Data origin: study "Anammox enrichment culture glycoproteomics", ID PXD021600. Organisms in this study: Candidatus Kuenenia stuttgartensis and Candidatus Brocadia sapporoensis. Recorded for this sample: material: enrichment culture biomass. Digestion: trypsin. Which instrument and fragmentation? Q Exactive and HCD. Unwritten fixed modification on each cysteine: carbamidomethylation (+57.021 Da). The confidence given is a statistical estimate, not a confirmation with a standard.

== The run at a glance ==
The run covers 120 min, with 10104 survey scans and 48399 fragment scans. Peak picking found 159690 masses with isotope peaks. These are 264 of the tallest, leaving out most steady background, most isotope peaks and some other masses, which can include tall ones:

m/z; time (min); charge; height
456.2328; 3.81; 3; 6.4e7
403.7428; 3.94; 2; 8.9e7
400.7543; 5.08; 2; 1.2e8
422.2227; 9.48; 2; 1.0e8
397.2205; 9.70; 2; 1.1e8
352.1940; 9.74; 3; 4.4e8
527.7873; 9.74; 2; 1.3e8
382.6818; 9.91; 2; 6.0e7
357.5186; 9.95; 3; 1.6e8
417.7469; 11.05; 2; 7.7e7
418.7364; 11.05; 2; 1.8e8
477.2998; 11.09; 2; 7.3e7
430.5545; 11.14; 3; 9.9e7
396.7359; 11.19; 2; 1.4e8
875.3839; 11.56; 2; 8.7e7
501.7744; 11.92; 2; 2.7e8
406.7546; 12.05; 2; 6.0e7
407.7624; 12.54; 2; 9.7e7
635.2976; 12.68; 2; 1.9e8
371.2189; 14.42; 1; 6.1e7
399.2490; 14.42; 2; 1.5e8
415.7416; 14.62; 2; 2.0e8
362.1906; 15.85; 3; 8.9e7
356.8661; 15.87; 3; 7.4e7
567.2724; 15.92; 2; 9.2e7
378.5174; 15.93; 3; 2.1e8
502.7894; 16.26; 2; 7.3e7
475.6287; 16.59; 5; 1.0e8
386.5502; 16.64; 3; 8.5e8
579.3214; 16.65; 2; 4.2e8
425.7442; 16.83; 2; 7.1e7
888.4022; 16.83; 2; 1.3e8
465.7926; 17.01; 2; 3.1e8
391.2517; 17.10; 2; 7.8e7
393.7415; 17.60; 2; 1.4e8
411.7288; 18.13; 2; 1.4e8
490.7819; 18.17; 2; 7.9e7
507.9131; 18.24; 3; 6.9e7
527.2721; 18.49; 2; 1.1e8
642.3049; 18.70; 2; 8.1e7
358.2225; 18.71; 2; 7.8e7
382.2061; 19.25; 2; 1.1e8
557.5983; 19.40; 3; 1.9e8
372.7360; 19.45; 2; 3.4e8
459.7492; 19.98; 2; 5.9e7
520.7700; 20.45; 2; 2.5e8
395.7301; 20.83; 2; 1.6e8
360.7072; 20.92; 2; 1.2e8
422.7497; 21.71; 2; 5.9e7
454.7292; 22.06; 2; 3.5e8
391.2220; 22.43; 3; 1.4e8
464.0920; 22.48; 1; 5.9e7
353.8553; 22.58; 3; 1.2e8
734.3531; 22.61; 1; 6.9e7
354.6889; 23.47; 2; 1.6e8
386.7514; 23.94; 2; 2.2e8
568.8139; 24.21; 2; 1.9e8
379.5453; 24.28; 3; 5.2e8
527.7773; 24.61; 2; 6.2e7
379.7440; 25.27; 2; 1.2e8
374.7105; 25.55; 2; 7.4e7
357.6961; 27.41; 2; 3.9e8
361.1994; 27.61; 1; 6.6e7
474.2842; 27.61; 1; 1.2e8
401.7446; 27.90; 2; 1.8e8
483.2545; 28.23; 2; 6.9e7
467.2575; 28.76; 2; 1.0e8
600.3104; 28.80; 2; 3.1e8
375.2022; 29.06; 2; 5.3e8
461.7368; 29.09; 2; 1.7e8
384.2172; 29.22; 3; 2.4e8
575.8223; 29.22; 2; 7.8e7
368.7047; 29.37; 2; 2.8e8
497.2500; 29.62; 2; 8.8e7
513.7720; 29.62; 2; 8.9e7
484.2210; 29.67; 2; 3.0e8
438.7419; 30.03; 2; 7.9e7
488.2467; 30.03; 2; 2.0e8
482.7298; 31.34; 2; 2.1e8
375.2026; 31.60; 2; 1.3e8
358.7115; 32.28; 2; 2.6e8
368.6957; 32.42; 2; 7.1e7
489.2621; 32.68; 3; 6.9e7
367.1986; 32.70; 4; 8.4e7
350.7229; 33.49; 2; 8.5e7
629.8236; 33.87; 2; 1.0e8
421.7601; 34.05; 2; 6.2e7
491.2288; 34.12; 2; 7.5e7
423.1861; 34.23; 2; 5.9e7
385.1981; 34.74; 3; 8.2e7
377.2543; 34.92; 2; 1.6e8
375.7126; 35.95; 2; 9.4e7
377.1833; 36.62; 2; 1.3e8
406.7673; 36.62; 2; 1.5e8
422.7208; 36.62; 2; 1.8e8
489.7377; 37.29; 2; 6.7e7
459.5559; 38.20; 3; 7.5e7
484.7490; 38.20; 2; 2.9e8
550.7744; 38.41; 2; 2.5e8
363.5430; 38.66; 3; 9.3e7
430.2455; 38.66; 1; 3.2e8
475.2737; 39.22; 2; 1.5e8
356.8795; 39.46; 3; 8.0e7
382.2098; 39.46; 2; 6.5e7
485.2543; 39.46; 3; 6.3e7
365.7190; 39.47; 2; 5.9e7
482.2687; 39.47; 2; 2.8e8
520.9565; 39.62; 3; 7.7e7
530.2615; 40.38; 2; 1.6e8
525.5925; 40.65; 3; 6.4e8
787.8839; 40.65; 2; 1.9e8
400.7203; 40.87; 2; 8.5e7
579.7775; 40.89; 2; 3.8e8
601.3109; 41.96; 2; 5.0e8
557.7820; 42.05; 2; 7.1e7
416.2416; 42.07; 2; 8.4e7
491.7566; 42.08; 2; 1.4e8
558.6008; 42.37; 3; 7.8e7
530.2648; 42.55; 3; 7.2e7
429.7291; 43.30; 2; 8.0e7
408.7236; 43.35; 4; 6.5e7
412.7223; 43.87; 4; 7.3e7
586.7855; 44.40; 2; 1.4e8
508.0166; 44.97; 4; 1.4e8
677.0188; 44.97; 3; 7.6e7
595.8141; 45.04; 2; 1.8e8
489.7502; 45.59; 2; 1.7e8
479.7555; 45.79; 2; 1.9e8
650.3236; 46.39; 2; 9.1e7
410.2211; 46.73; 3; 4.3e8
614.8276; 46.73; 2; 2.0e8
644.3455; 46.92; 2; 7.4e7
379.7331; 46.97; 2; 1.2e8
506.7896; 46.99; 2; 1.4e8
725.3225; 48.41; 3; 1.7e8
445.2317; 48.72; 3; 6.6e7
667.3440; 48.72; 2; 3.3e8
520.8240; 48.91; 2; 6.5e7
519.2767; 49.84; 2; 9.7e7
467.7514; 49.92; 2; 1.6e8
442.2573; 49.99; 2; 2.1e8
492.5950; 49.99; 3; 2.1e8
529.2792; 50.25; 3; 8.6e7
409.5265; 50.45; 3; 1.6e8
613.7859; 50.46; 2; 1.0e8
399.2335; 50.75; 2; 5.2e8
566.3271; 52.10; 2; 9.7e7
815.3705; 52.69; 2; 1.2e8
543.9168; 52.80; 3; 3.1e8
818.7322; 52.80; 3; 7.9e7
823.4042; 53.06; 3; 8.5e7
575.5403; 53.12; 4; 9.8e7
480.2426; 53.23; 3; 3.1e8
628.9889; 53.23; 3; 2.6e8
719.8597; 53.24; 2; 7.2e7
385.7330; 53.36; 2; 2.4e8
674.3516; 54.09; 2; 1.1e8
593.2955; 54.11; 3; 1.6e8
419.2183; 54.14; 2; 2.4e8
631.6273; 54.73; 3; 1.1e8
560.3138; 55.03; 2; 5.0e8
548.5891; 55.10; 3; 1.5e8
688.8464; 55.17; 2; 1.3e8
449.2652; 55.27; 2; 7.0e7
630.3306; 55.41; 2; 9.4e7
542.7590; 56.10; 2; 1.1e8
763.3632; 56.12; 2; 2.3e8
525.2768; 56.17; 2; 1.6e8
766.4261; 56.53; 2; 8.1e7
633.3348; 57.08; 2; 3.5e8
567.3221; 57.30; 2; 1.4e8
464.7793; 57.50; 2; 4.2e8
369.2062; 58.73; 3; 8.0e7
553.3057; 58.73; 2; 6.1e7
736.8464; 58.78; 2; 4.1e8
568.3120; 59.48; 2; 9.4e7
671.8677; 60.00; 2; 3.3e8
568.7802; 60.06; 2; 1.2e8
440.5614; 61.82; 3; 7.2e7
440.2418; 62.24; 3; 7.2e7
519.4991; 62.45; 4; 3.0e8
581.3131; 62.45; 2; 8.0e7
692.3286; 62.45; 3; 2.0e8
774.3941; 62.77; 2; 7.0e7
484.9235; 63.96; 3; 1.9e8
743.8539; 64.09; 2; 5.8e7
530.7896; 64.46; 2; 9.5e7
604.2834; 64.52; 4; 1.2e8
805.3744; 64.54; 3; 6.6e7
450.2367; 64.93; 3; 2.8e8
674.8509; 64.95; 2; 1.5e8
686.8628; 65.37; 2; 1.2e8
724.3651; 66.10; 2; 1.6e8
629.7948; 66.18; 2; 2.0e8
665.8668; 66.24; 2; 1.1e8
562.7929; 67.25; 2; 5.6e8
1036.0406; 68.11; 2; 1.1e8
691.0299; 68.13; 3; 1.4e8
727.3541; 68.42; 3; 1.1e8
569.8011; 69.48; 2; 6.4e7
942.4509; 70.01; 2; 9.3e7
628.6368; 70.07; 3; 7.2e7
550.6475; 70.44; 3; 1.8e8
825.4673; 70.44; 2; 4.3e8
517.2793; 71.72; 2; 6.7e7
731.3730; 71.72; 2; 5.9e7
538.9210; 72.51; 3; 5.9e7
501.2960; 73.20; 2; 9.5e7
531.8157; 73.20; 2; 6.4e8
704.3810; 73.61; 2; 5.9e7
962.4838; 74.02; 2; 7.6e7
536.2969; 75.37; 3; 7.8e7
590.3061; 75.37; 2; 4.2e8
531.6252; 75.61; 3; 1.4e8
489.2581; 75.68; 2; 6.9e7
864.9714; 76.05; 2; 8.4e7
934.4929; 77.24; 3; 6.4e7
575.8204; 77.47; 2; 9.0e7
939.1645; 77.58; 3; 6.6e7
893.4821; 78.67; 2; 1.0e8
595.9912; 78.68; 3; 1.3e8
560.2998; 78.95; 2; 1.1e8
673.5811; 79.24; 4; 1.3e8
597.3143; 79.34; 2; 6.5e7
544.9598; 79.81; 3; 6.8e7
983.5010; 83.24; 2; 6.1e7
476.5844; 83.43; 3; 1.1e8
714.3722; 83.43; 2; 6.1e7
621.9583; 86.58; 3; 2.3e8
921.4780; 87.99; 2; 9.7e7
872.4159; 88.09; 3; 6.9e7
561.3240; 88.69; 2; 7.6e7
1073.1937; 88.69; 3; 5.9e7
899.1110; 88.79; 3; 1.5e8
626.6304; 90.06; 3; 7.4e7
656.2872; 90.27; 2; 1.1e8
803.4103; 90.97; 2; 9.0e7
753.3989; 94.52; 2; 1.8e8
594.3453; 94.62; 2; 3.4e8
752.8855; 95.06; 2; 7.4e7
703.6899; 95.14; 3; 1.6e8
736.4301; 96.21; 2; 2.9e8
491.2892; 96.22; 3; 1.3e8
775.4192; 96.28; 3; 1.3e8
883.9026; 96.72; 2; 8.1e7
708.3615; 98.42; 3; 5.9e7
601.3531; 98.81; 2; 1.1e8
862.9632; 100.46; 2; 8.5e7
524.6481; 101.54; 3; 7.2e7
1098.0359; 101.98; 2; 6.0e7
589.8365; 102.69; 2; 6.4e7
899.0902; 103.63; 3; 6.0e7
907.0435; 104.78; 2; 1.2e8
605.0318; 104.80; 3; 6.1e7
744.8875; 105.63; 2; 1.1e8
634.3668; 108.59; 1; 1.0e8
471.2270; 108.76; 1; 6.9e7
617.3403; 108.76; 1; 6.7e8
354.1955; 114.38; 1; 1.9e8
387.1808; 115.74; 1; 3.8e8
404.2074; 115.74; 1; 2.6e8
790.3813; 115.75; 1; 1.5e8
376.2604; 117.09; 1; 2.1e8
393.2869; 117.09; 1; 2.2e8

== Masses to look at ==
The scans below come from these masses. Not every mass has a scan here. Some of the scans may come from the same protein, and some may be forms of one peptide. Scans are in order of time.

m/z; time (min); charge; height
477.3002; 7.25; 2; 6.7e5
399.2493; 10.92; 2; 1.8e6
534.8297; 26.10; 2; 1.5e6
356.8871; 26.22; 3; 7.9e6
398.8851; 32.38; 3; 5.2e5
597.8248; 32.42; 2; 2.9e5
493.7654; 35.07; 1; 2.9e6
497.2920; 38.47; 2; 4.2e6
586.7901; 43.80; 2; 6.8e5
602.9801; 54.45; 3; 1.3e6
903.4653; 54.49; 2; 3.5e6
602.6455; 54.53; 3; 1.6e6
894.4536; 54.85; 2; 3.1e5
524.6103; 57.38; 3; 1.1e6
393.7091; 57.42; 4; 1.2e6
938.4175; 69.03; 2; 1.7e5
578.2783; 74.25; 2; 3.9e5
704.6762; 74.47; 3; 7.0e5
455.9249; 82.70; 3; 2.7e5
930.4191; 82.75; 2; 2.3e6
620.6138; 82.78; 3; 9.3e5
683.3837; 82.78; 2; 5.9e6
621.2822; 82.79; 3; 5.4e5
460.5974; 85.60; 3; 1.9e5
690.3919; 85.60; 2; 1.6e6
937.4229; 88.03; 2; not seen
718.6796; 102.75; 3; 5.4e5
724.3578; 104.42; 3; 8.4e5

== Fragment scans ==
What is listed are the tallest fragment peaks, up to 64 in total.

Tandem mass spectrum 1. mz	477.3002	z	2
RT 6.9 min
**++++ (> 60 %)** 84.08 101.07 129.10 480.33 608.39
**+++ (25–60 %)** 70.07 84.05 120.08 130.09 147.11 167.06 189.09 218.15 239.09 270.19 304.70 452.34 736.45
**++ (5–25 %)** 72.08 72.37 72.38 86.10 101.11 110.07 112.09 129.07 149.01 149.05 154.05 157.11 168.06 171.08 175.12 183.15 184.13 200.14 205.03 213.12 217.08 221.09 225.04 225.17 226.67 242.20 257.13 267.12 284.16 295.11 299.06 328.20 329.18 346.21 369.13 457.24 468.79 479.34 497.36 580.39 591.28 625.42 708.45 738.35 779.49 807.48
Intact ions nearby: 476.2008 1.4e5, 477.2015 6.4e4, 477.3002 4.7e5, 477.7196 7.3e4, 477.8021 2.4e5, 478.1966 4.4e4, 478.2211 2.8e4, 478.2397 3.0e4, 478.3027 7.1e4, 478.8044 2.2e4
Fragment ions:
y1: 147.11
y2: 218.15
y3: 346.21
b2: 270.19
b4: 480.33
b5: 608.39
b5^2+: 304.70
b6: 736.45
b7: 807.48
y1-H2O: 129.10
y1-NH3: 130.09
y2-H2O: 200.14
y3-H2O: 328.20
y3-NH3: 329.18
y4-NH3: 457.24
a2: 242.20
a4: 452.34
a5: 580.39
a7: 779.49
prec-NH3^2+: 468.79
Imm-P: 70.07
Imm-Q-NH3: 84.05
Imm-K-NH3: 84.08
Imm-L/I: 86.10
Imm-Q: 101.07
Imm-K: 101.11
Imm-R-NH3: 112.09
Possible identities:
* RIPIQQAK (0.99)

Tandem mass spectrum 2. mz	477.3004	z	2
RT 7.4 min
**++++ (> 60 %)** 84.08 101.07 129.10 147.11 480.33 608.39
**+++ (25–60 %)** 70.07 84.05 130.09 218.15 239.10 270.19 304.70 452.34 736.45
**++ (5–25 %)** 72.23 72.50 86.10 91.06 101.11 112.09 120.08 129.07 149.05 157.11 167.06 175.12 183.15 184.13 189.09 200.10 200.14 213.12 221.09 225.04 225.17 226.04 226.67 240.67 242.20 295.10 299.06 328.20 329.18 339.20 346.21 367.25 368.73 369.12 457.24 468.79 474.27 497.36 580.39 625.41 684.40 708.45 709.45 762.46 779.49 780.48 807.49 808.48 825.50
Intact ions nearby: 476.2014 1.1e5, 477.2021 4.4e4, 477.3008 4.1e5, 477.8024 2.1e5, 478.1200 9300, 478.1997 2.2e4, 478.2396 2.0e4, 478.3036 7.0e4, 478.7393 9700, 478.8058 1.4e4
The same precursor as scan 1 and at about the same time. Shared peaks include scan 1's b4, b5, b5^2+, b6, b7, y1, y2 and y3.
Fragment ions:
y1: 147.11
y2: 218.15
y3: 346.21
y4: 474.27
y6: 684.40
b2: 270.19
b3: 367.25
b4: 480.33
b4^2+: 240.67
b5: 608.39
b5^2+: 304.70
b6: 736.45
b6^2+: 368.73
b7: 807.49
y1-H2O: 129.10
y1-NH3: 130.09
y2-H2O: 200.14
y3-H2O: 328.20
y3-NH3: 329.18
y4-NH3: 457.24
a2: 242.20
a4: 452.34
a5: 580.39
a6: 708.45
a7: 779.49
prec-NH3^2+: 468.79
QA internal: 200.10
PIQ internal: 339.20
Imm-P: 70.07
Imm-Q-NH3: 84.05
Imm-K-NH3: 84.08
Imm-L/I: 86.10
Imm-Q: 101.07
Imm-K: 101.11
Imm-R-NH3: 112.09
Possible identities:
* RIPIQQAK (0.99)

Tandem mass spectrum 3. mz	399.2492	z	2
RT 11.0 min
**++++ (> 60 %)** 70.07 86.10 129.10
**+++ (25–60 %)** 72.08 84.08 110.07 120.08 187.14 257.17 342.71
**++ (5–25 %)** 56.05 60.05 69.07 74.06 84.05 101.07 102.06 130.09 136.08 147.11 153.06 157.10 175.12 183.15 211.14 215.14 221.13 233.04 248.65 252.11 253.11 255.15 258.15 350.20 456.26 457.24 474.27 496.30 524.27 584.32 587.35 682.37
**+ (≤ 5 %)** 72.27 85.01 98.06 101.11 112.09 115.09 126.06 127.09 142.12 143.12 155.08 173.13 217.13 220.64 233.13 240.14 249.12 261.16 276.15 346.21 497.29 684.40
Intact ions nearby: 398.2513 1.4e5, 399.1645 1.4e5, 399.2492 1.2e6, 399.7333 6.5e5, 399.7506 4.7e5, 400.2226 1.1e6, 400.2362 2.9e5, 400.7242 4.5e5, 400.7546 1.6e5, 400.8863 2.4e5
Compared with scan 2, this peptide measures about 156.10 Da lighter. The peaks in common include that scan's y1, y3, y4 and y6. Shifted by that mass: that scan's b3 to 211.14 (b2 here).
Fragment ions:
y1: 147.11
y3: 346.21
y4: 474.27
y5: 587.35
y6: 684.40
y6^2+: 342.71
b2: 211.14
y1-H2O: 129.10
y1-NH3: 130.09
y4-H2O: 456.26
y4-NH3: 457.24
a2: 183.15
Imm-P: 70.07
Imm-Q-NH3: 84.05
Imm-K-NH3: 84.08
Imm-L/I: 86.10
Imm-Q: 101.07
Imm-K: 101.11
Possible identities:
* IPIQQAK (0.80)
* other (0.20)

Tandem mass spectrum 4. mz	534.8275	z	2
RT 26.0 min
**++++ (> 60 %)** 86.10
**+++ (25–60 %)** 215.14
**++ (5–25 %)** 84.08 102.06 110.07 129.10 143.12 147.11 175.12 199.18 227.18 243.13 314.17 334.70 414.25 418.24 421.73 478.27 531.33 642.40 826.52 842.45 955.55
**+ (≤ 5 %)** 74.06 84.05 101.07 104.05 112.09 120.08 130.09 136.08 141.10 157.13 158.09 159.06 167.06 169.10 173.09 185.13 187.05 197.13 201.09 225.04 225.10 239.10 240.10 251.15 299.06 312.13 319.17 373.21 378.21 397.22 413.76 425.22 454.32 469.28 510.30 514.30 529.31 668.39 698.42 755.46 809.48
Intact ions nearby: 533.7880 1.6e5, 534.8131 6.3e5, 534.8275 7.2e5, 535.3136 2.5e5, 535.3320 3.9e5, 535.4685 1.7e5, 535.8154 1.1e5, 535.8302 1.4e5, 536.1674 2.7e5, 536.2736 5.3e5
Fragment ions:
y1: 147.11
y3: 373.21
y4: 529.31
y5: 642.40
y7: 826.52
y7^2+: 413.76
y8: 955.55
b2: 243.13
b3: 314.17
y1-H2O: 129.10
y1-NH3: 130.09
y7-NH3: 809.48
y8-H2O^2+: 469.28
a2: 215.14
AI-CO internal: 157.13
EA-CO internal: 173.09
AI internal: 185.13
II-CO internal: 199.18
EA internal: 201.09
II internal: 227.18
AIIR internal: 454.32
Imm-E-H2O: 84.05
Imm-K-NH3: 84.08
Imm-L/I: 86.10
Imm-E: 102.06
Imm-R-NH3: 112.09
Possible identities:
* IEAIIRPEK (0.99)

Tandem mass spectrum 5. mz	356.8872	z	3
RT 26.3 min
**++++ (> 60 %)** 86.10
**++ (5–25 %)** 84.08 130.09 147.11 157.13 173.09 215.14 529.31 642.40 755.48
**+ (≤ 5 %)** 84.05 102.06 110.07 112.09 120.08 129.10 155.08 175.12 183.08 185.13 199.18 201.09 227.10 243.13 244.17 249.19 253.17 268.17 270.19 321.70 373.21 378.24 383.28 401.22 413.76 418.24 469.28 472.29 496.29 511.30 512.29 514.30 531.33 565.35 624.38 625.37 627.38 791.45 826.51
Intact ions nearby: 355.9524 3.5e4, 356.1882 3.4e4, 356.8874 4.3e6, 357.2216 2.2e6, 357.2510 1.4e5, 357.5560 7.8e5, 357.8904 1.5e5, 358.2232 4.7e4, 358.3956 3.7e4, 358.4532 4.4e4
The same neutral mass as scan 4, at another charge and at about the same time. Recurring here: scan 4's b2, y1, y3, y4, y5 and y7^2+.
Fragment ions:
y1: 147.11
y3: 373.21
y4: 529.31
y5: 642.40
y5^2+: 321.70
y6: 755.48
y6^2+: 378.24
y7^2+: 413.76
b2: 243.13
y1-H2O: 129.10
y1-NH3: 130.09
y4-H2O: 511.30
y4-NH3: 512.29
y5-H2O: 624.38
y5-NH3: 625.37
y8-H2O^2+: 469.28
a2: 215.14
AI-CO internal: 157.13
EA-CO internal: 173.09
EA-H2O internal: 183.08
AI internal: 185.13
EA internal: 201.09
PE internal: 227.10
IR internal: 270.19
IIR internal: 383.28
IRPE internal: 496.29
Imm-E-H2O: 84.05
Imm-K-NH3: 84.08
Imm-L/I: 86.10
Imm-E: 102.06
Imm-R-NH3: 112.09
Possible identities:
* IEAIIRPEK (0.99)

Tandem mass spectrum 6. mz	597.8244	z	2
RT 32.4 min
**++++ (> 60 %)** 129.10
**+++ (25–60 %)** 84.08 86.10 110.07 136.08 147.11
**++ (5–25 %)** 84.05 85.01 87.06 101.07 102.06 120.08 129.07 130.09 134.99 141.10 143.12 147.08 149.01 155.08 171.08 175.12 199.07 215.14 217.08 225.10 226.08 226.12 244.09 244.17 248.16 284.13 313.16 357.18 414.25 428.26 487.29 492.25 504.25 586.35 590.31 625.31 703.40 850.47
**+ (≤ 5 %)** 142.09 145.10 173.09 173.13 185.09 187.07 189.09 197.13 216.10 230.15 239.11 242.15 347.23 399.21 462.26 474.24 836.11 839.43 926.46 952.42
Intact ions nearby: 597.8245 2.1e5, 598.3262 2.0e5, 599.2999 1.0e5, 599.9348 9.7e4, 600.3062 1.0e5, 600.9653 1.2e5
Fragment ions:
y1: 147.11
y2: 248.16
y3: 347.23
y4: 462.26
y5: 590.31
y6: 703.40
y7: 850.47
b2: 217.08
b4: 492.25
b8^2+: 474.24
y1-H2O: 129.10
y1-NH3: 130.09
y2-H2O: 230.15
b2-H2O: 199.07
a2: 189.09
IQD internal: 357.18
FIQD internal: 504.25
Imm-Q-NH3: 84.05
Imm-K-NH3: 84.08
Imm-L/I: 86.10
Imm-Q: 101.07
Imm-F: 120.08
Possible identities:
* TDKFIQDVTK (0.99)

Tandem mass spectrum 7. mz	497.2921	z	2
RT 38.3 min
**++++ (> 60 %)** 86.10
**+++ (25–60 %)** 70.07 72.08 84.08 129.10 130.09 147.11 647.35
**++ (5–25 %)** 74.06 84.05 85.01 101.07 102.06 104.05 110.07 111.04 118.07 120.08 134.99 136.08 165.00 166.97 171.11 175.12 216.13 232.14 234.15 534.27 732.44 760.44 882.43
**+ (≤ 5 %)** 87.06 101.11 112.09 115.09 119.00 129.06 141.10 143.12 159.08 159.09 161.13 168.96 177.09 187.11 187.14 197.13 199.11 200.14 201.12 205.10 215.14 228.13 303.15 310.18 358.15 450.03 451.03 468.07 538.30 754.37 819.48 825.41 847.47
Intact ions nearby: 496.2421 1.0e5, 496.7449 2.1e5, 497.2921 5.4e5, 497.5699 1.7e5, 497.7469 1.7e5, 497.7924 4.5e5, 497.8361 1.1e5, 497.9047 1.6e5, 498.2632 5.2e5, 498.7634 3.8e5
Fragment ions:
y1: 147.11
y2: 234.15
b4: 534.27
b5: 647.35
b6: 760.44
b7: 847.47
y1-H2O: 129.10
y1-NH3: 130.09
y2-H2O: 216.13
b2-NH3: 303.15
a6: 732.44
a7: 819.48
LS internal: 201.12
Imm-V: 72.08
Imm-K-NH3: 84.08
Imm-L/I: 86.10
Imm-K: 101.11
Imm-R-NH3: 112.09
Imm-Y: 136.08
Possible identities:
* YRVDLLSK (0.98)

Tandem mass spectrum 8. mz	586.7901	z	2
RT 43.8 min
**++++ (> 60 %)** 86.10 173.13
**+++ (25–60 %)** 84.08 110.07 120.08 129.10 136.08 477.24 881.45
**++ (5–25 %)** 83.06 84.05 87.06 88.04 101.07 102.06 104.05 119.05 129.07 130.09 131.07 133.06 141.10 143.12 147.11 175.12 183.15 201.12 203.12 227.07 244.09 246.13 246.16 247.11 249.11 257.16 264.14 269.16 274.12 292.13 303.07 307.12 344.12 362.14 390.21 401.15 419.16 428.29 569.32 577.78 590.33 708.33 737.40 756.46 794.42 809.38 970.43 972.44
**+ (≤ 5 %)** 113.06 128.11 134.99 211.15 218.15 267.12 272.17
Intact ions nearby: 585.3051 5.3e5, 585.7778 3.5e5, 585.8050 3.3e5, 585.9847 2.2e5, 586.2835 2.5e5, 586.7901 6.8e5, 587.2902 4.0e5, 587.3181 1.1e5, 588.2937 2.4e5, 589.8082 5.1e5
Fragment ions:
y1: 175.12
y4: 390.21
y5: 477.24
y6: 590.33
y7: 737.40
y8: 794.42
y9: 881.45
b2: 292.13
b2-H2O: 274.12
b3-NH3: 362.14
b4-NH3: 419.16
a1: 101.07
a2: 264.14
prec-H2O^2+: 577.78
Imm-Q-NH3: 84.05
Imm-L/I: 86.10
Imm-F: 120.08
Imm-Y: 136.08
Possible identities:
* QYSGFLSGGTR (0.99)

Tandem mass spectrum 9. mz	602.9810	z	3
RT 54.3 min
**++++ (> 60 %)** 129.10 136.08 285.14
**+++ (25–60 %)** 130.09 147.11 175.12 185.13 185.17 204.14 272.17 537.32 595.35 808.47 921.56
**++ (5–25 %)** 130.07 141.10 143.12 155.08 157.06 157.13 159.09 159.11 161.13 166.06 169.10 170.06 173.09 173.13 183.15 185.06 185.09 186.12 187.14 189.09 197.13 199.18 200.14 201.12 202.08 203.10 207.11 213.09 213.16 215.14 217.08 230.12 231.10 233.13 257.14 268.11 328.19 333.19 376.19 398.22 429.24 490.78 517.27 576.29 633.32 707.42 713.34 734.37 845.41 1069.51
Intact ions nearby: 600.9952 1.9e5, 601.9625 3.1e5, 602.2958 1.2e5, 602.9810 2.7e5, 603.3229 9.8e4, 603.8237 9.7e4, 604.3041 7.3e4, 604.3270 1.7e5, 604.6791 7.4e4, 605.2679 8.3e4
Fragment ions:
y1: 147.11
y2: 204.14
y4: 376.19
y6: 576.29
y7: 633.32
y8: 734.37
b2: 213.16
b3: 328.19
b4: 429.24
y1-H2O: 129.10
y1-NH3: 130.09
y2-H2O: 186.12
y9-NH3: 845.41
a2: 185.17
Possible identities:
* IVDTITTEAQTGSIGDGK selected as M+1 (0.99)

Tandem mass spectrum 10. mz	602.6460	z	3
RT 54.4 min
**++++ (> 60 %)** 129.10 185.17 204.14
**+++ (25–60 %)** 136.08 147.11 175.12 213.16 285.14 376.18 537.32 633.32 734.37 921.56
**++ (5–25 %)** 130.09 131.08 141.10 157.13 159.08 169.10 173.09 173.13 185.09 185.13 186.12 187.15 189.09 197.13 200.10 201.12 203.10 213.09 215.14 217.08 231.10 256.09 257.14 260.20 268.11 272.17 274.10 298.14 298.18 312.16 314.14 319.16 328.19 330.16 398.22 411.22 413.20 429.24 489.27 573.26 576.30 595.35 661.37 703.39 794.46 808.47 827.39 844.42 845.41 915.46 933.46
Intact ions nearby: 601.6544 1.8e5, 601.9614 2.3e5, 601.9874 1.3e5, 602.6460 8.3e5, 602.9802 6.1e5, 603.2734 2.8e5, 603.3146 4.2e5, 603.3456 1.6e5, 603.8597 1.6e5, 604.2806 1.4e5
Fragment ions:
y1: 147.11
y2: 204.14
y3: 319.16
y4: 376.18
y5: 489.27
y6: 576.30
y7: 633.32
y8: 734.37
y10: 933.46
b2: 213.16
b3: 328.19
b4: 429.24
y1-H2O: 129.10
y1-NH3: 130.09
y2-H2O: 186.12
y9-H2O: 844.42
y9-NH3: 845.41
y10-H2O: 915.46
b4-H2O: 411.22
a2: 185.17
TG-CO internal: 131.08
TG internal: 159.08
SI-CO internal: 173.13
TT-H2O internal: 185.09
TI-CO internal: 187.15
DT-CO internal: 189.09
TI-H2O internal: 197.13
AQ internal: 200.10
SI internal: 201.12
TT internal: 203.10
TE-H2O internal: 213.09
TI internal: 215.14
DT internal: 217.08
TE internal: 231.10
DTI-H2O internal: 312.16
DTI internal: 330.16
Possible identities:
* IVDTITTEAQTGSIGDGK (0.99)

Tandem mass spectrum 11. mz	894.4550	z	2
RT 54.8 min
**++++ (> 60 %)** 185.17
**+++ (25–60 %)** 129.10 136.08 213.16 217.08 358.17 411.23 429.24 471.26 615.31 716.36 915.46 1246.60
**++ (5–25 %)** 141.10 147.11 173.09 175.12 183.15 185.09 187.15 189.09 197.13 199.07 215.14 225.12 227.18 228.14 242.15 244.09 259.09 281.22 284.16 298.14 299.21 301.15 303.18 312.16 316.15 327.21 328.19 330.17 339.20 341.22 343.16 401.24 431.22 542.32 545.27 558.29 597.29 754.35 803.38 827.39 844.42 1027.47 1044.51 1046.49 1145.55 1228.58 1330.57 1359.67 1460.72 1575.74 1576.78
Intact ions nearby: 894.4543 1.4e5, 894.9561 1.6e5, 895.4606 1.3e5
Compared with scan 10, this peptide measures about 18.02 Da lighter. The peaks in common include that scan's b2, b3, b4 and y1. Moved by the same mass: that scan's y5 to 471.26, y6 to 558.29, y7 to 615.31, y8 to 716.36, y10 to 915.46.
Fragment ions:
y1: 147.11
y3: 301.15
y4: 358.17
y5: 471.26
y6: 558.29
y7: 615.31
y8: 716.36
y9: 844.42
y10: 915.46
y11: 1044.51
y12: 1145.55
y13: 1246.60
y14: 1359.67
y15: 1460.72
y16: 1575.74
b2: 213.16
b3: 328.19
b4: 429.24
b5: 542.32
y1-H2O: 129.10
y7-H2O: 597.29
y9-NH3: 827.39
y11-NH3: 1027.47
y13-H2O: 1228.58
b4-H2O: 411.23
a2: 185.17
a4: 401.24
TI-CO internal: 187.15
DT-CO internal: 189.09
TI-H2O internal: 197.13
DT-H2O internal: 199.07
TI internal: 215.14
DT internal: 217.08
VDT-H2O internal: 298.14
DTI-H2O internal: 312.16
VDT internal: 316.15
DTI internal: 330.17
DTIT internal: 431.22
Possible identities:
* IVDTITTEAQTGSIGD(-h2o)GK (0.85)
* other (0.15)

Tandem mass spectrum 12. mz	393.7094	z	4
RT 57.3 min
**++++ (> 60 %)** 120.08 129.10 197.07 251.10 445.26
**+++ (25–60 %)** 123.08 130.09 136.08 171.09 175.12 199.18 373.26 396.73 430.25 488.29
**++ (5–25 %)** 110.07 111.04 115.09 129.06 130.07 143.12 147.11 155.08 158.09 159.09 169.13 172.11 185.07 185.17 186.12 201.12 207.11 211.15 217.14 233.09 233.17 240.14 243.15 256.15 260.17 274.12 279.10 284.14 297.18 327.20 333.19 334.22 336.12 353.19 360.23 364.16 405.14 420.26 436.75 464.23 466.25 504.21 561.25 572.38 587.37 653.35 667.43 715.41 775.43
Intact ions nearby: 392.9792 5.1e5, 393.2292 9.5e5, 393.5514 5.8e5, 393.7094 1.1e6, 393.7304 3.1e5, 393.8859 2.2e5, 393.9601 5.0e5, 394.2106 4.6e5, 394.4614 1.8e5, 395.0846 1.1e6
Fragment ions:
y1: 175.12
y4: 466.25
y7^2+: 396.73
y8^2+: 445.26
y8^3+: 297.18
b2: 279.10
b3: 336.12
y1-NH3: 158.09
y7-NH3: 775.43
y8-NH3^2+: 436.75
b4-H2O: 405.14
a2: 251.10
Imm-H: 110.07
Imm-F: 120.08
Imm-Y: 136.08
Possible identities:
* DYGSFIPGIRPGHR (0.90)

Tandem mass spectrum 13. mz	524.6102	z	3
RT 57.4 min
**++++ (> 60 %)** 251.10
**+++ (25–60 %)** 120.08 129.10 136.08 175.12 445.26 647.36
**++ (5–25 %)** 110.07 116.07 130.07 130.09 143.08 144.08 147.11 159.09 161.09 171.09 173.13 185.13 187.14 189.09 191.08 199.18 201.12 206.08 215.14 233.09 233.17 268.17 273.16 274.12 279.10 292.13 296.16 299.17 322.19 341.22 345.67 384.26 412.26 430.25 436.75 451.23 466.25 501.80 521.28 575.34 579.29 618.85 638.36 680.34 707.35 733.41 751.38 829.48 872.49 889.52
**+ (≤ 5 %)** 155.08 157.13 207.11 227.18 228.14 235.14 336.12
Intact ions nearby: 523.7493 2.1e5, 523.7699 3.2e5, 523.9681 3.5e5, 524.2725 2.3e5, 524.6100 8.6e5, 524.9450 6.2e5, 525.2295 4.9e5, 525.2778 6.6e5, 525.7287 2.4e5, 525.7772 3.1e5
The same neutral mass as scan 12, at another charge and at about the same time. The peaks in common include that scan's b2, b3, y1, y4 and y8^2+.
Fragment ions:
y1: 175.12
y4: 466.25
y8: 889.52
y8^2+: 445.26
y9^2+: 501.80
y10^2+: 575.34
y11^2+: 618.85
y12^2+: 647.36
b2: 279.10
b3: 336.12
y8-NH3: 872.49
y8-NH3^2+: 436.75
y12-H2O^2+: 638.36
a2: 251.10
PG internal: 155.08
IPG internal: 268.17
GSF-H2O internal: 274.12
GSF internal: 292.13
Imm-H: 110.07
Imm-F: 120.08
Imm-Y: 136.08
Possible identities:
* DYGSFIPGIRPGHR (0.99)

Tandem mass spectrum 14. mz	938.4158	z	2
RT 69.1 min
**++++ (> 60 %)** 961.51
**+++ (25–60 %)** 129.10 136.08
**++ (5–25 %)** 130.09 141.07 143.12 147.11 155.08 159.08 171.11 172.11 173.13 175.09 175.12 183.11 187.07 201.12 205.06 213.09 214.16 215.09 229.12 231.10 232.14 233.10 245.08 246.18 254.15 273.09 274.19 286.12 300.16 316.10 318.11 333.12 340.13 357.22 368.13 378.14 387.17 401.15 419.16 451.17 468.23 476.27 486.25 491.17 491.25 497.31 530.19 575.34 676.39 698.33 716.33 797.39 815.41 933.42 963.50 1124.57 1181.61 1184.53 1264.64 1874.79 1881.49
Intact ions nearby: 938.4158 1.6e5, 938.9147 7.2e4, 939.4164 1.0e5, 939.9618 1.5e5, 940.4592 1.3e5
Fragment ions:
y1: 147.11
y2: 246.18
y4: 476.27
y5: 575.34
y6: 676.39
y9: 961.51
y10: 1124.57
b2: 187.07
b3: 318.11
b4: 419.16
y1-H2O: 129.10
y1-NH3: 130.09
y3-H2O: 357.22
y12-CH4SO: 1264.64
b4-H2O: 401.15
b5-H2O: 530.19
a2: 159.08
PG internal: 155.08
TV-CO internal: 173.13
TV-H2O internal: 183.11
TV internal: 201.12
M(ox)G internal: 205.06
TE-H2O internal: 213.09
MT-H2O internal: 215.09
EV internal: 229.12
TE internal: 231.10
MT internal: 233.10
PGM internal: 286.12
M(ox)GY internal: 368.13
TEM(ox) internal: 378.14
PGMT internal: 387.17
Imm-Y: 136.08
Possible identities:
* DAMTEM(ox)GYPGMTVTEVK (0.99)

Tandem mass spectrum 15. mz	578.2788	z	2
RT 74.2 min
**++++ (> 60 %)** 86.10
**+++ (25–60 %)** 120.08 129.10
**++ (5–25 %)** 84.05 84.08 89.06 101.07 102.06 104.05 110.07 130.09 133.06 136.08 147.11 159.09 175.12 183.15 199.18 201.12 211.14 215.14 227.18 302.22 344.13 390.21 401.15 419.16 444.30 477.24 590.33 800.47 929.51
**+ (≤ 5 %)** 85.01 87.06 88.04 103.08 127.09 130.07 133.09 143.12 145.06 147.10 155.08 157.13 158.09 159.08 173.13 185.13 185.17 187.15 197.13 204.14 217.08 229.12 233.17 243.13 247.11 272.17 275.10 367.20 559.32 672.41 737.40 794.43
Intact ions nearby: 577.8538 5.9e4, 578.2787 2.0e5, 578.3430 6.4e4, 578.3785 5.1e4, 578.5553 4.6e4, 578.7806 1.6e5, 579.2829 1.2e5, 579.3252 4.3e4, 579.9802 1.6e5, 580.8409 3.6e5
Relative to scan 8, this peptide measures about 17.02 Da lighter. Shared peaks include that scan's y1, y4, y5, y6, y7 and y8. Moved by the same mass: scan 8's b2 to 275.10.
Fragment ions:
y1: 175.12
y4: 390.21
y5: 477.24
y6: 590.33
y7: 737.40
y8: 794.43
b2: 275.10
b4: 419.16
y1-NH3: 158.09
b3-H2O: 344.13
b4-H2O: 401.15
a1: 84.05
a2: 247.11
SG internal: 145.06
GT internal: 159.08
LS-CO internal: 173.13
LS internal: 201.12
Imm-L/I: 86.10
Imm-Q: 101.07
Imm-F: 120.08
Imm-Y: 136.08
Possible identities:
* (pyro)-QYSGFLSGGTR (0.99)
Likely also present: LLEGAIDGLVR, charge 2, m/z 578.34; its peaks: b2 227.18, y4 444.30, y5 559.32, y6 672.41, y8 800.47, y9 929.51

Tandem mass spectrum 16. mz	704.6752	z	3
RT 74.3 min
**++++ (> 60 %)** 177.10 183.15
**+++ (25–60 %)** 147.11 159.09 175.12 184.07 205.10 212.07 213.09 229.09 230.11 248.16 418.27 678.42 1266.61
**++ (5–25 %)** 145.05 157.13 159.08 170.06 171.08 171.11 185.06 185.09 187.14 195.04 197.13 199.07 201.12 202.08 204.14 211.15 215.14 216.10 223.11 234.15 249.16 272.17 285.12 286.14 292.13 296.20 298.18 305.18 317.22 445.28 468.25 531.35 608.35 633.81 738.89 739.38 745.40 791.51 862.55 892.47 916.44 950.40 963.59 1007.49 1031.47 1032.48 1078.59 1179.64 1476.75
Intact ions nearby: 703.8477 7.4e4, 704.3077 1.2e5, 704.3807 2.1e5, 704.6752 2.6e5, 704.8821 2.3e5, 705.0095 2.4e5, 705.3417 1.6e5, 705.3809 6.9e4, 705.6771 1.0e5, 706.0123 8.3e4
Fragment ions:
y1: 147.11
y2: 204.14
y3: 317.22
y4: 445.28
y5: 608.35
y6: 745.40
y7: 892.47
y8: 1007.49
y11: 1266.61
y11^2+: 633.81
y13: 1476.75
y13^2+: 738.89
b2: 205.10
b3: 292.13
a2: 177.10
PIS internal: 298.18
y13^2+ isotope: 739.38
Possible identities:
* GFSNTEPISTADFHYQLGK (0.99)
Likely also present: NNTDTALFLGITK, charge 2, m/z 704.38; its peaks: b2 229.09, y2 248.16, y4 418.27, y5 531.35, y6 678.42, y7 791.51, y8 862.55, y9 963.59

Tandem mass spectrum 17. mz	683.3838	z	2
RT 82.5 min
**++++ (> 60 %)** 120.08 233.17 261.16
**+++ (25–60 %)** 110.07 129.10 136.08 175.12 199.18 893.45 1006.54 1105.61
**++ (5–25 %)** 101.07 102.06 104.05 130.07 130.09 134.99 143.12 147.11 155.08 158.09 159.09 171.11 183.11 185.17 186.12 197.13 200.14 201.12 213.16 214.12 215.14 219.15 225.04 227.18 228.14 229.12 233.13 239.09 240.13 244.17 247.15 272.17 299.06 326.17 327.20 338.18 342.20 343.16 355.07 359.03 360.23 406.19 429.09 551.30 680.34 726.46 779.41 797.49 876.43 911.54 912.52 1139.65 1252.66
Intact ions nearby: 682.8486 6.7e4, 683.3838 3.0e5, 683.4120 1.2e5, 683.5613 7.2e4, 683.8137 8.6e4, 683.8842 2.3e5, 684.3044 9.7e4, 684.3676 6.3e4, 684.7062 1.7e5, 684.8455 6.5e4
Fragment ions:
y1: 175.12
y2: 338.18
y4: 551.30
y5: 680.34
y6: 779.41
y7: 893.45
y8: 1006.54
y9: 1105.61
b2: 261.16
b3: 360.23
y1-NH3: 158.09
y7-NH3: 876.43
a2: 233.17
VI-CO internal: 185.17
NV-CO internal: 186.12
IN-CO internal: 200.14
VE-CO internal: 201.12
VI internal: 213.16
NV internal: 214.12
FV-CO internal: 219.15
IN internal: 228.14
VE internal: 229.12
FV internal: 247.15
VIN internal: 327.20
NVE internal: 343.16
Imm-E: 102.06
Imm-F: 120.08
Imm-Y: 136.08
Possible identities:
* IFVINVENVYR (0.99)

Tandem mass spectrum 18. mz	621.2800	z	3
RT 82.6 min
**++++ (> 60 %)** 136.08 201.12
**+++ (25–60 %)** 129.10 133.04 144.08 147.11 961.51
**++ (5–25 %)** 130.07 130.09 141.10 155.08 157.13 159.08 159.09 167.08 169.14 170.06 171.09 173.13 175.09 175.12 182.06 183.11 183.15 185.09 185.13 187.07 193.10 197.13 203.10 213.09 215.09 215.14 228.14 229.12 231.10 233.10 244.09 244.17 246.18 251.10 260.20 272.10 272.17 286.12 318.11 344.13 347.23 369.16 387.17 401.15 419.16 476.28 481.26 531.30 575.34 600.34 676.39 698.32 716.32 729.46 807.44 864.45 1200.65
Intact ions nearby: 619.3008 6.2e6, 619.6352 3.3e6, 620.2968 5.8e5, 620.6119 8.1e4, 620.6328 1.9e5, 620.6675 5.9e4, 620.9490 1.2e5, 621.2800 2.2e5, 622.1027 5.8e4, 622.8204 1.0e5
Fragment ions:
y1: 147.11
y2: 246.18
y4: 476.28
y5: 575.34
y6: 676.39
y7: 807.44
y8: 864.45
y9: 961.51
y9^2+: 481.26
b2: 187.07
b3: 318.11
b4: 419.16
y1-H2O: 129.10
y1-NH3: 130.09
b4-H2O: 401.15
a2: 159.08
PGMT internal: 387.17
Imm-Y: 136.08
Possible identities:
* DAMTEMGYPGMTVTEVK selected as M+2 (0.90)

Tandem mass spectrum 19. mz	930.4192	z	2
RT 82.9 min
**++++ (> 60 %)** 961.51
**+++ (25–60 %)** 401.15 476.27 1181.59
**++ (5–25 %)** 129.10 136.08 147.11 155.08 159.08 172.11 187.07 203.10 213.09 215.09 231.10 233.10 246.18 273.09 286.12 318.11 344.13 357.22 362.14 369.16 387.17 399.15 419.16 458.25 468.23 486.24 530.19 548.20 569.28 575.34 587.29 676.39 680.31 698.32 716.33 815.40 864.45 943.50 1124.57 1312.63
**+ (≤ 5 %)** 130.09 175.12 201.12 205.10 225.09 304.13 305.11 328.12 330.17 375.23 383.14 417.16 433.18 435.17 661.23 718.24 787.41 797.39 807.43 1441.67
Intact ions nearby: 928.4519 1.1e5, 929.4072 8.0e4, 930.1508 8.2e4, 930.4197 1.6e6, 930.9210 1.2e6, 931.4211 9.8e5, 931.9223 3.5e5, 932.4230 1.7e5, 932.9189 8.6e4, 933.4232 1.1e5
Compared with scan 14, the neutral mass is about 15.99 Da lighter. Shared peaks include that scan's b4, y1, y2, y4, y5, y6, y9 and y10.
Fragment ions:
y1: 147.11
y2: 246.18
y3: 375.23
y4: 476.27
y5: 575.34
y6: 676.39
y7: 807.43
y8: 864.45
y9: 961.51
y10: 1124.57
y11: 1181.59
y12: 1312.63
y13: 1441.67
b2: 187.07
b3: 318.11
b4: 419.16
b5: 548.20
y1-H2O: 129.10
y1-NH3: 130.09
y3-H2O: 357.22
y9-H2O: 943.50
b4-H2O: 401.15
b5-H2O: 530.19
b6-H2O: 661.23
a2: 159.08
PG internal: 155.08
TV internal: 201.12
TE-CO internal: 203.10
MT-CO internal: 205.10
TE-H2O internal: 213.09
MT-H2O internal: 215.09
TE internal: 231.10
MT internal: 233.10
PGM internal: 286.12
AMT internal: 304.13
VTE internal: 330.17
MTE-H2O internal: 344.13
MTE internal: 362.14
PGMT internal: 387.17
AMTE internal: 433.18
PGMTV internal: 486.24
Imm-Y: 136.08
Possible identities:
* DAMTEMGYPGMTVTEVK (0.99)

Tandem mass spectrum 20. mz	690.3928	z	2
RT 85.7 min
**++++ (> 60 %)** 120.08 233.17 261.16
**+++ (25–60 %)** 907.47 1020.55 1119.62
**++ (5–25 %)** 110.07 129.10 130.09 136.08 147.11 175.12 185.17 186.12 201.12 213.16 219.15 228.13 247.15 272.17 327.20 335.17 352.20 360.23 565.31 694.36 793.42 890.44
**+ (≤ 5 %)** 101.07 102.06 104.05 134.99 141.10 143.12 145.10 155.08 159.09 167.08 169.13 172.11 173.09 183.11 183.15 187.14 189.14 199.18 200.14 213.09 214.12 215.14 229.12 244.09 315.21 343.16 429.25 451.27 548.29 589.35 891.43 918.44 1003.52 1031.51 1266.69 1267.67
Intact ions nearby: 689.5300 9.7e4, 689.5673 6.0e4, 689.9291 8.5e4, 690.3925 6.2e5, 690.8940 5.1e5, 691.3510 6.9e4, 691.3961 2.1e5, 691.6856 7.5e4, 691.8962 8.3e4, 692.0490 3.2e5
Relative to scan 17, the neutral mass is about 14.02 Da heavier. Recurring here: that scan's b2 and b3. Moved by the same mass: that scan's y1 to 189.14, y2 to 352.20, y4 to 565.31, y5 to 694.36, y6 to 793.42.
Fragment ions:
y1: 189.14
y2: 352.20
y3: 451.27
y4: 565.31
y5: 694.36
y6: 793.42
y7: 907.47
y8: 1020.55
y9: 1119.62
y10: 1266.69
b2: 261.16
b3: 360.23
y1-NH3: 172.11
y2-NH3: 335.17
y4-NH3: 548.29
y7-NH3: 890.44
a2: 233.17
VI-CO internal: 185.17
NV-CO internal: 186.12
IN-CO internal: 200.14
VE-CO internal: 201.12
VI internal: 213.16
NV internal: 214.12
FV-CO internal: 219.15
IN internal: 228.13
VE internal: 229.12
EN internal: 244.09
FV internal: 247.15
VIN internal: 327.20
NVE internal: 343.16
Imm-E: 102.06
Imm-F: 120.08
Imm-Y: 136.08
Possible identities:
* IFVINVENVYR(me) (0.90)

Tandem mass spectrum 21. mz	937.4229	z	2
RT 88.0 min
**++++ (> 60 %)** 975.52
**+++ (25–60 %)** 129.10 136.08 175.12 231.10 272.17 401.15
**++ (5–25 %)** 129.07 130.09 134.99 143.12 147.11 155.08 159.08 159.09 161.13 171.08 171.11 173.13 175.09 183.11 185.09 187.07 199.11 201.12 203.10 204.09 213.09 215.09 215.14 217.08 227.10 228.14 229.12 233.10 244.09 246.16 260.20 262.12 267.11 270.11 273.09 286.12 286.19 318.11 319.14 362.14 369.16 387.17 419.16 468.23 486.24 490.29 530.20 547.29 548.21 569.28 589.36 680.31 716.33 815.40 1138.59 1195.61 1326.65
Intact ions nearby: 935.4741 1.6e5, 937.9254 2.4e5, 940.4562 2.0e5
Relative to scan 19, this peptide measures about 14.01 Da heavier. Recurring here: scan 19's b2, b3, b4, b5 and y1. Shifted by that mass: scan 19's y4 to 490.29, y5 to 589.36, y9 to 975.52, y10 to 1138.59, y11 to 1195.61.
Fragment ions:
y1: 147.11
y4: 490.29
y5: 589.36
y9: 975.52
y10: 1138.59
y11: 1195.61
y12: 1326.65
b2: 187.07
b3: 318.11
b4: 419.16
b5: 548.21
y1-H2O: 129.10
y1-NH3: 130.09
b4-H2O: 401.15
b5-H2O: 530.20
a2: 159.08
PGM internal: 286.12
MTE internal: 362.14
PGMT internal: 387.17
PGMTV internal: 486.24
Imm-Y: 136.08
Possible identities:
* DAMTEMGYPGMTVTE(me)VK (0.50)
* DAMTEMGYPGMTVTEVK(me) (0.10)
* other (0.40)
The doubt is over which residue is modified.

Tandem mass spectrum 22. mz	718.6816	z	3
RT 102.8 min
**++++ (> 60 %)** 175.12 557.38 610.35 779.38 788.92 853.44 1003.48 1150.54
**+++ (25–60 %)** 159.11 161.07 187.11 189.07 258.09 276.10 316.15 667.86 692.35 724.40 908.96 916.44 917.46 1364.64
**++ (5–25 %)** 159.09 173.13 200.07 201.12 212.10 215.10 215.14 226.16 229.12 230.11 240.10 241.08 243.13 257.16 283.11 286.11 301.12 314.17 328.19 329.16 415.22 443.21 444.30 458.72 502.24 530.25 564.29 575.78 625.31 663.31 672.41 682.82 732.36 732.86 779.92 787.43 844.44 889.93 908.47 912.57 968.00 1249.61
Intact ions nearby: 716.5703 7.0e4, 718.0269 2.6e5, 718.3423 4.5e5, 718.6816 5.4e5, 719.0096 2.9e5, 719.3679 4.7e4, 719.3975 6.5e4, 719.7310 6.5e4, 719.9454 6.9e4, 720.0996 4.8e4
Fragment ions:
y1: 175.12
y5: 564.29
y7: 692.35
y8: 779.38
y9: 916.44
y9^2+: 458.72
y10^2+: 502.24
y11^2+: 575.78
y12: 1249.61
y12^2+: 625.31
y13: 1364.64
y13^2+: 682.82
y14^2+: 732.36
y17^2+: 889.93
b2: 189.07
b3: 276.10
b10: 1003.48
b11: 1150.54
b3-H2O: 258.09
a2: 161.07
VDV internal: 314.17
SDL internal: 316.15
DLV internal: 328.19
VSDL internal: 415.22
DLVD internal: 443.21
y14^2+ isotope: 732.86
Possible identities:
* GMSVSDLVDVFSHSGAFNAGR selected as M+1 (0.99)

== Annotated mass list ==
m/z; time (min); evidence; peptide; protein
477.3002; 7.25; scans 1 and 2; RIPIQQAK; secY
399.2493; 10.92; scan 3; IPIQQAK (uncertain); secY, if the peptide is right
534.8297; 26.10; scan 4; IEAIIRPEK; nrp
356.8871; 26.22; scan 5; IEAIIRPEK; nrp
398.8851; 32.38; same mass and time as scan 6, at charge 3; TDKFIQDVTK; dys-1
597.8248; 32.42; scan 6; TDKFIQDVTK; dys-1
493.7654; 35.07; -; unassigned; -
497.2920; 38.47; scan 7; YRVDLLSK; nrp
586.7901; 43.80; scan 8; QYSGFLSGGTR; secY
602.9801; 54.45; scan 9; IVDTITTEAQTGSIGDGK selected as M+1; nrp
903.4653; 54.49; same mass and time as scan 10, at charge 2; IVDTITTEAQTGSIGDGK; nrp
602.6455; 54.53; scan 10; IVDTITTEAQTGSIGDGK; nrp
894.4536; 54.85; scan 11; IVDTITTEAQTGSIGD(-h2o)GK; nrp
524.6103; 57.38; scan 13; DYGSFIPGIRPGHR; secY
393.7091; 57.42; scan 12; DYGSFIPGIRPGHR; secY
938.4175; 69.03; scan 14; DAMTEM(ox)GYPGMTVTEVK; nrp
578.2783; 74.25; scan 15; (pyro)-QYSGFLSGGTR; secY
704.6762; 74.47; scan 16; GFSNTEPISTADFHYQLGK; dys-1
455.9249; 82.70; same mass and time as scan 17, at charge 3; IFVINVENVYR; nrp
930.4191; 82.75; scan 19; DAMTEMGYPGMTVTEVK; nrp
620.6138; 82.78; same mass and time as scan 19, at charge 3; DAMTEMGYPGMTVTEVK; nrp
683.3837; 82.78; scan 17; IFVINVENVYR; nrp
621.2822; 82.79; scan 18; DAMTEMGYPGMTVTEVK selected as M+2; nrp
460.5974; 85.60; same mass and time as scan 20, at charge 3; IFVINVENVYR(me); nrp
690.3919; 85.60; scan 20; IFVINVENVYR(me); nrp
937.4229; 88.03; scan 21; DAMTEMGYPGMTVTE(me)VK (uncertain); nrp, if the peptide is right
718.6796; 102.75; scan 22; GMSVSDLVDVFSHSGAFNAGR selected as M+1; dys-1
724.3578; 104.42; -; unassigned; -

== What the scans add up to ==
- Scans 1, 2, 8, 12, 13 and 15: 3 peptides of Protein translocase subunit SecY (secY, Q1Q157, Kuenenia stuttgartiensis). These scans cover residues 251-258, 360-373 and 444-454 of its 460 residues. Scan 3 may belong here too.
- Scans 4, 5, 7, 9, 10, 11, 14, 17, 18, 19 and 20: 5 peptides of Regulatory protein P-II for glutamine synthetase (nrp, Q1PX08, Kuenenia stuttgartiensis). These scans cover residues 4-12, 18-34, 51-58 and 73-101 of its 112 residues. Scan 21 may belong here too.
- Scans 6, 16 and 22: 3 peptides of Deoxyhypusine synthase-like protein (dys-1, Q1Q3T5, Kuenenia stuttgartiensis). These scans cover residues 31-51 and 150-178 of its 364 residues.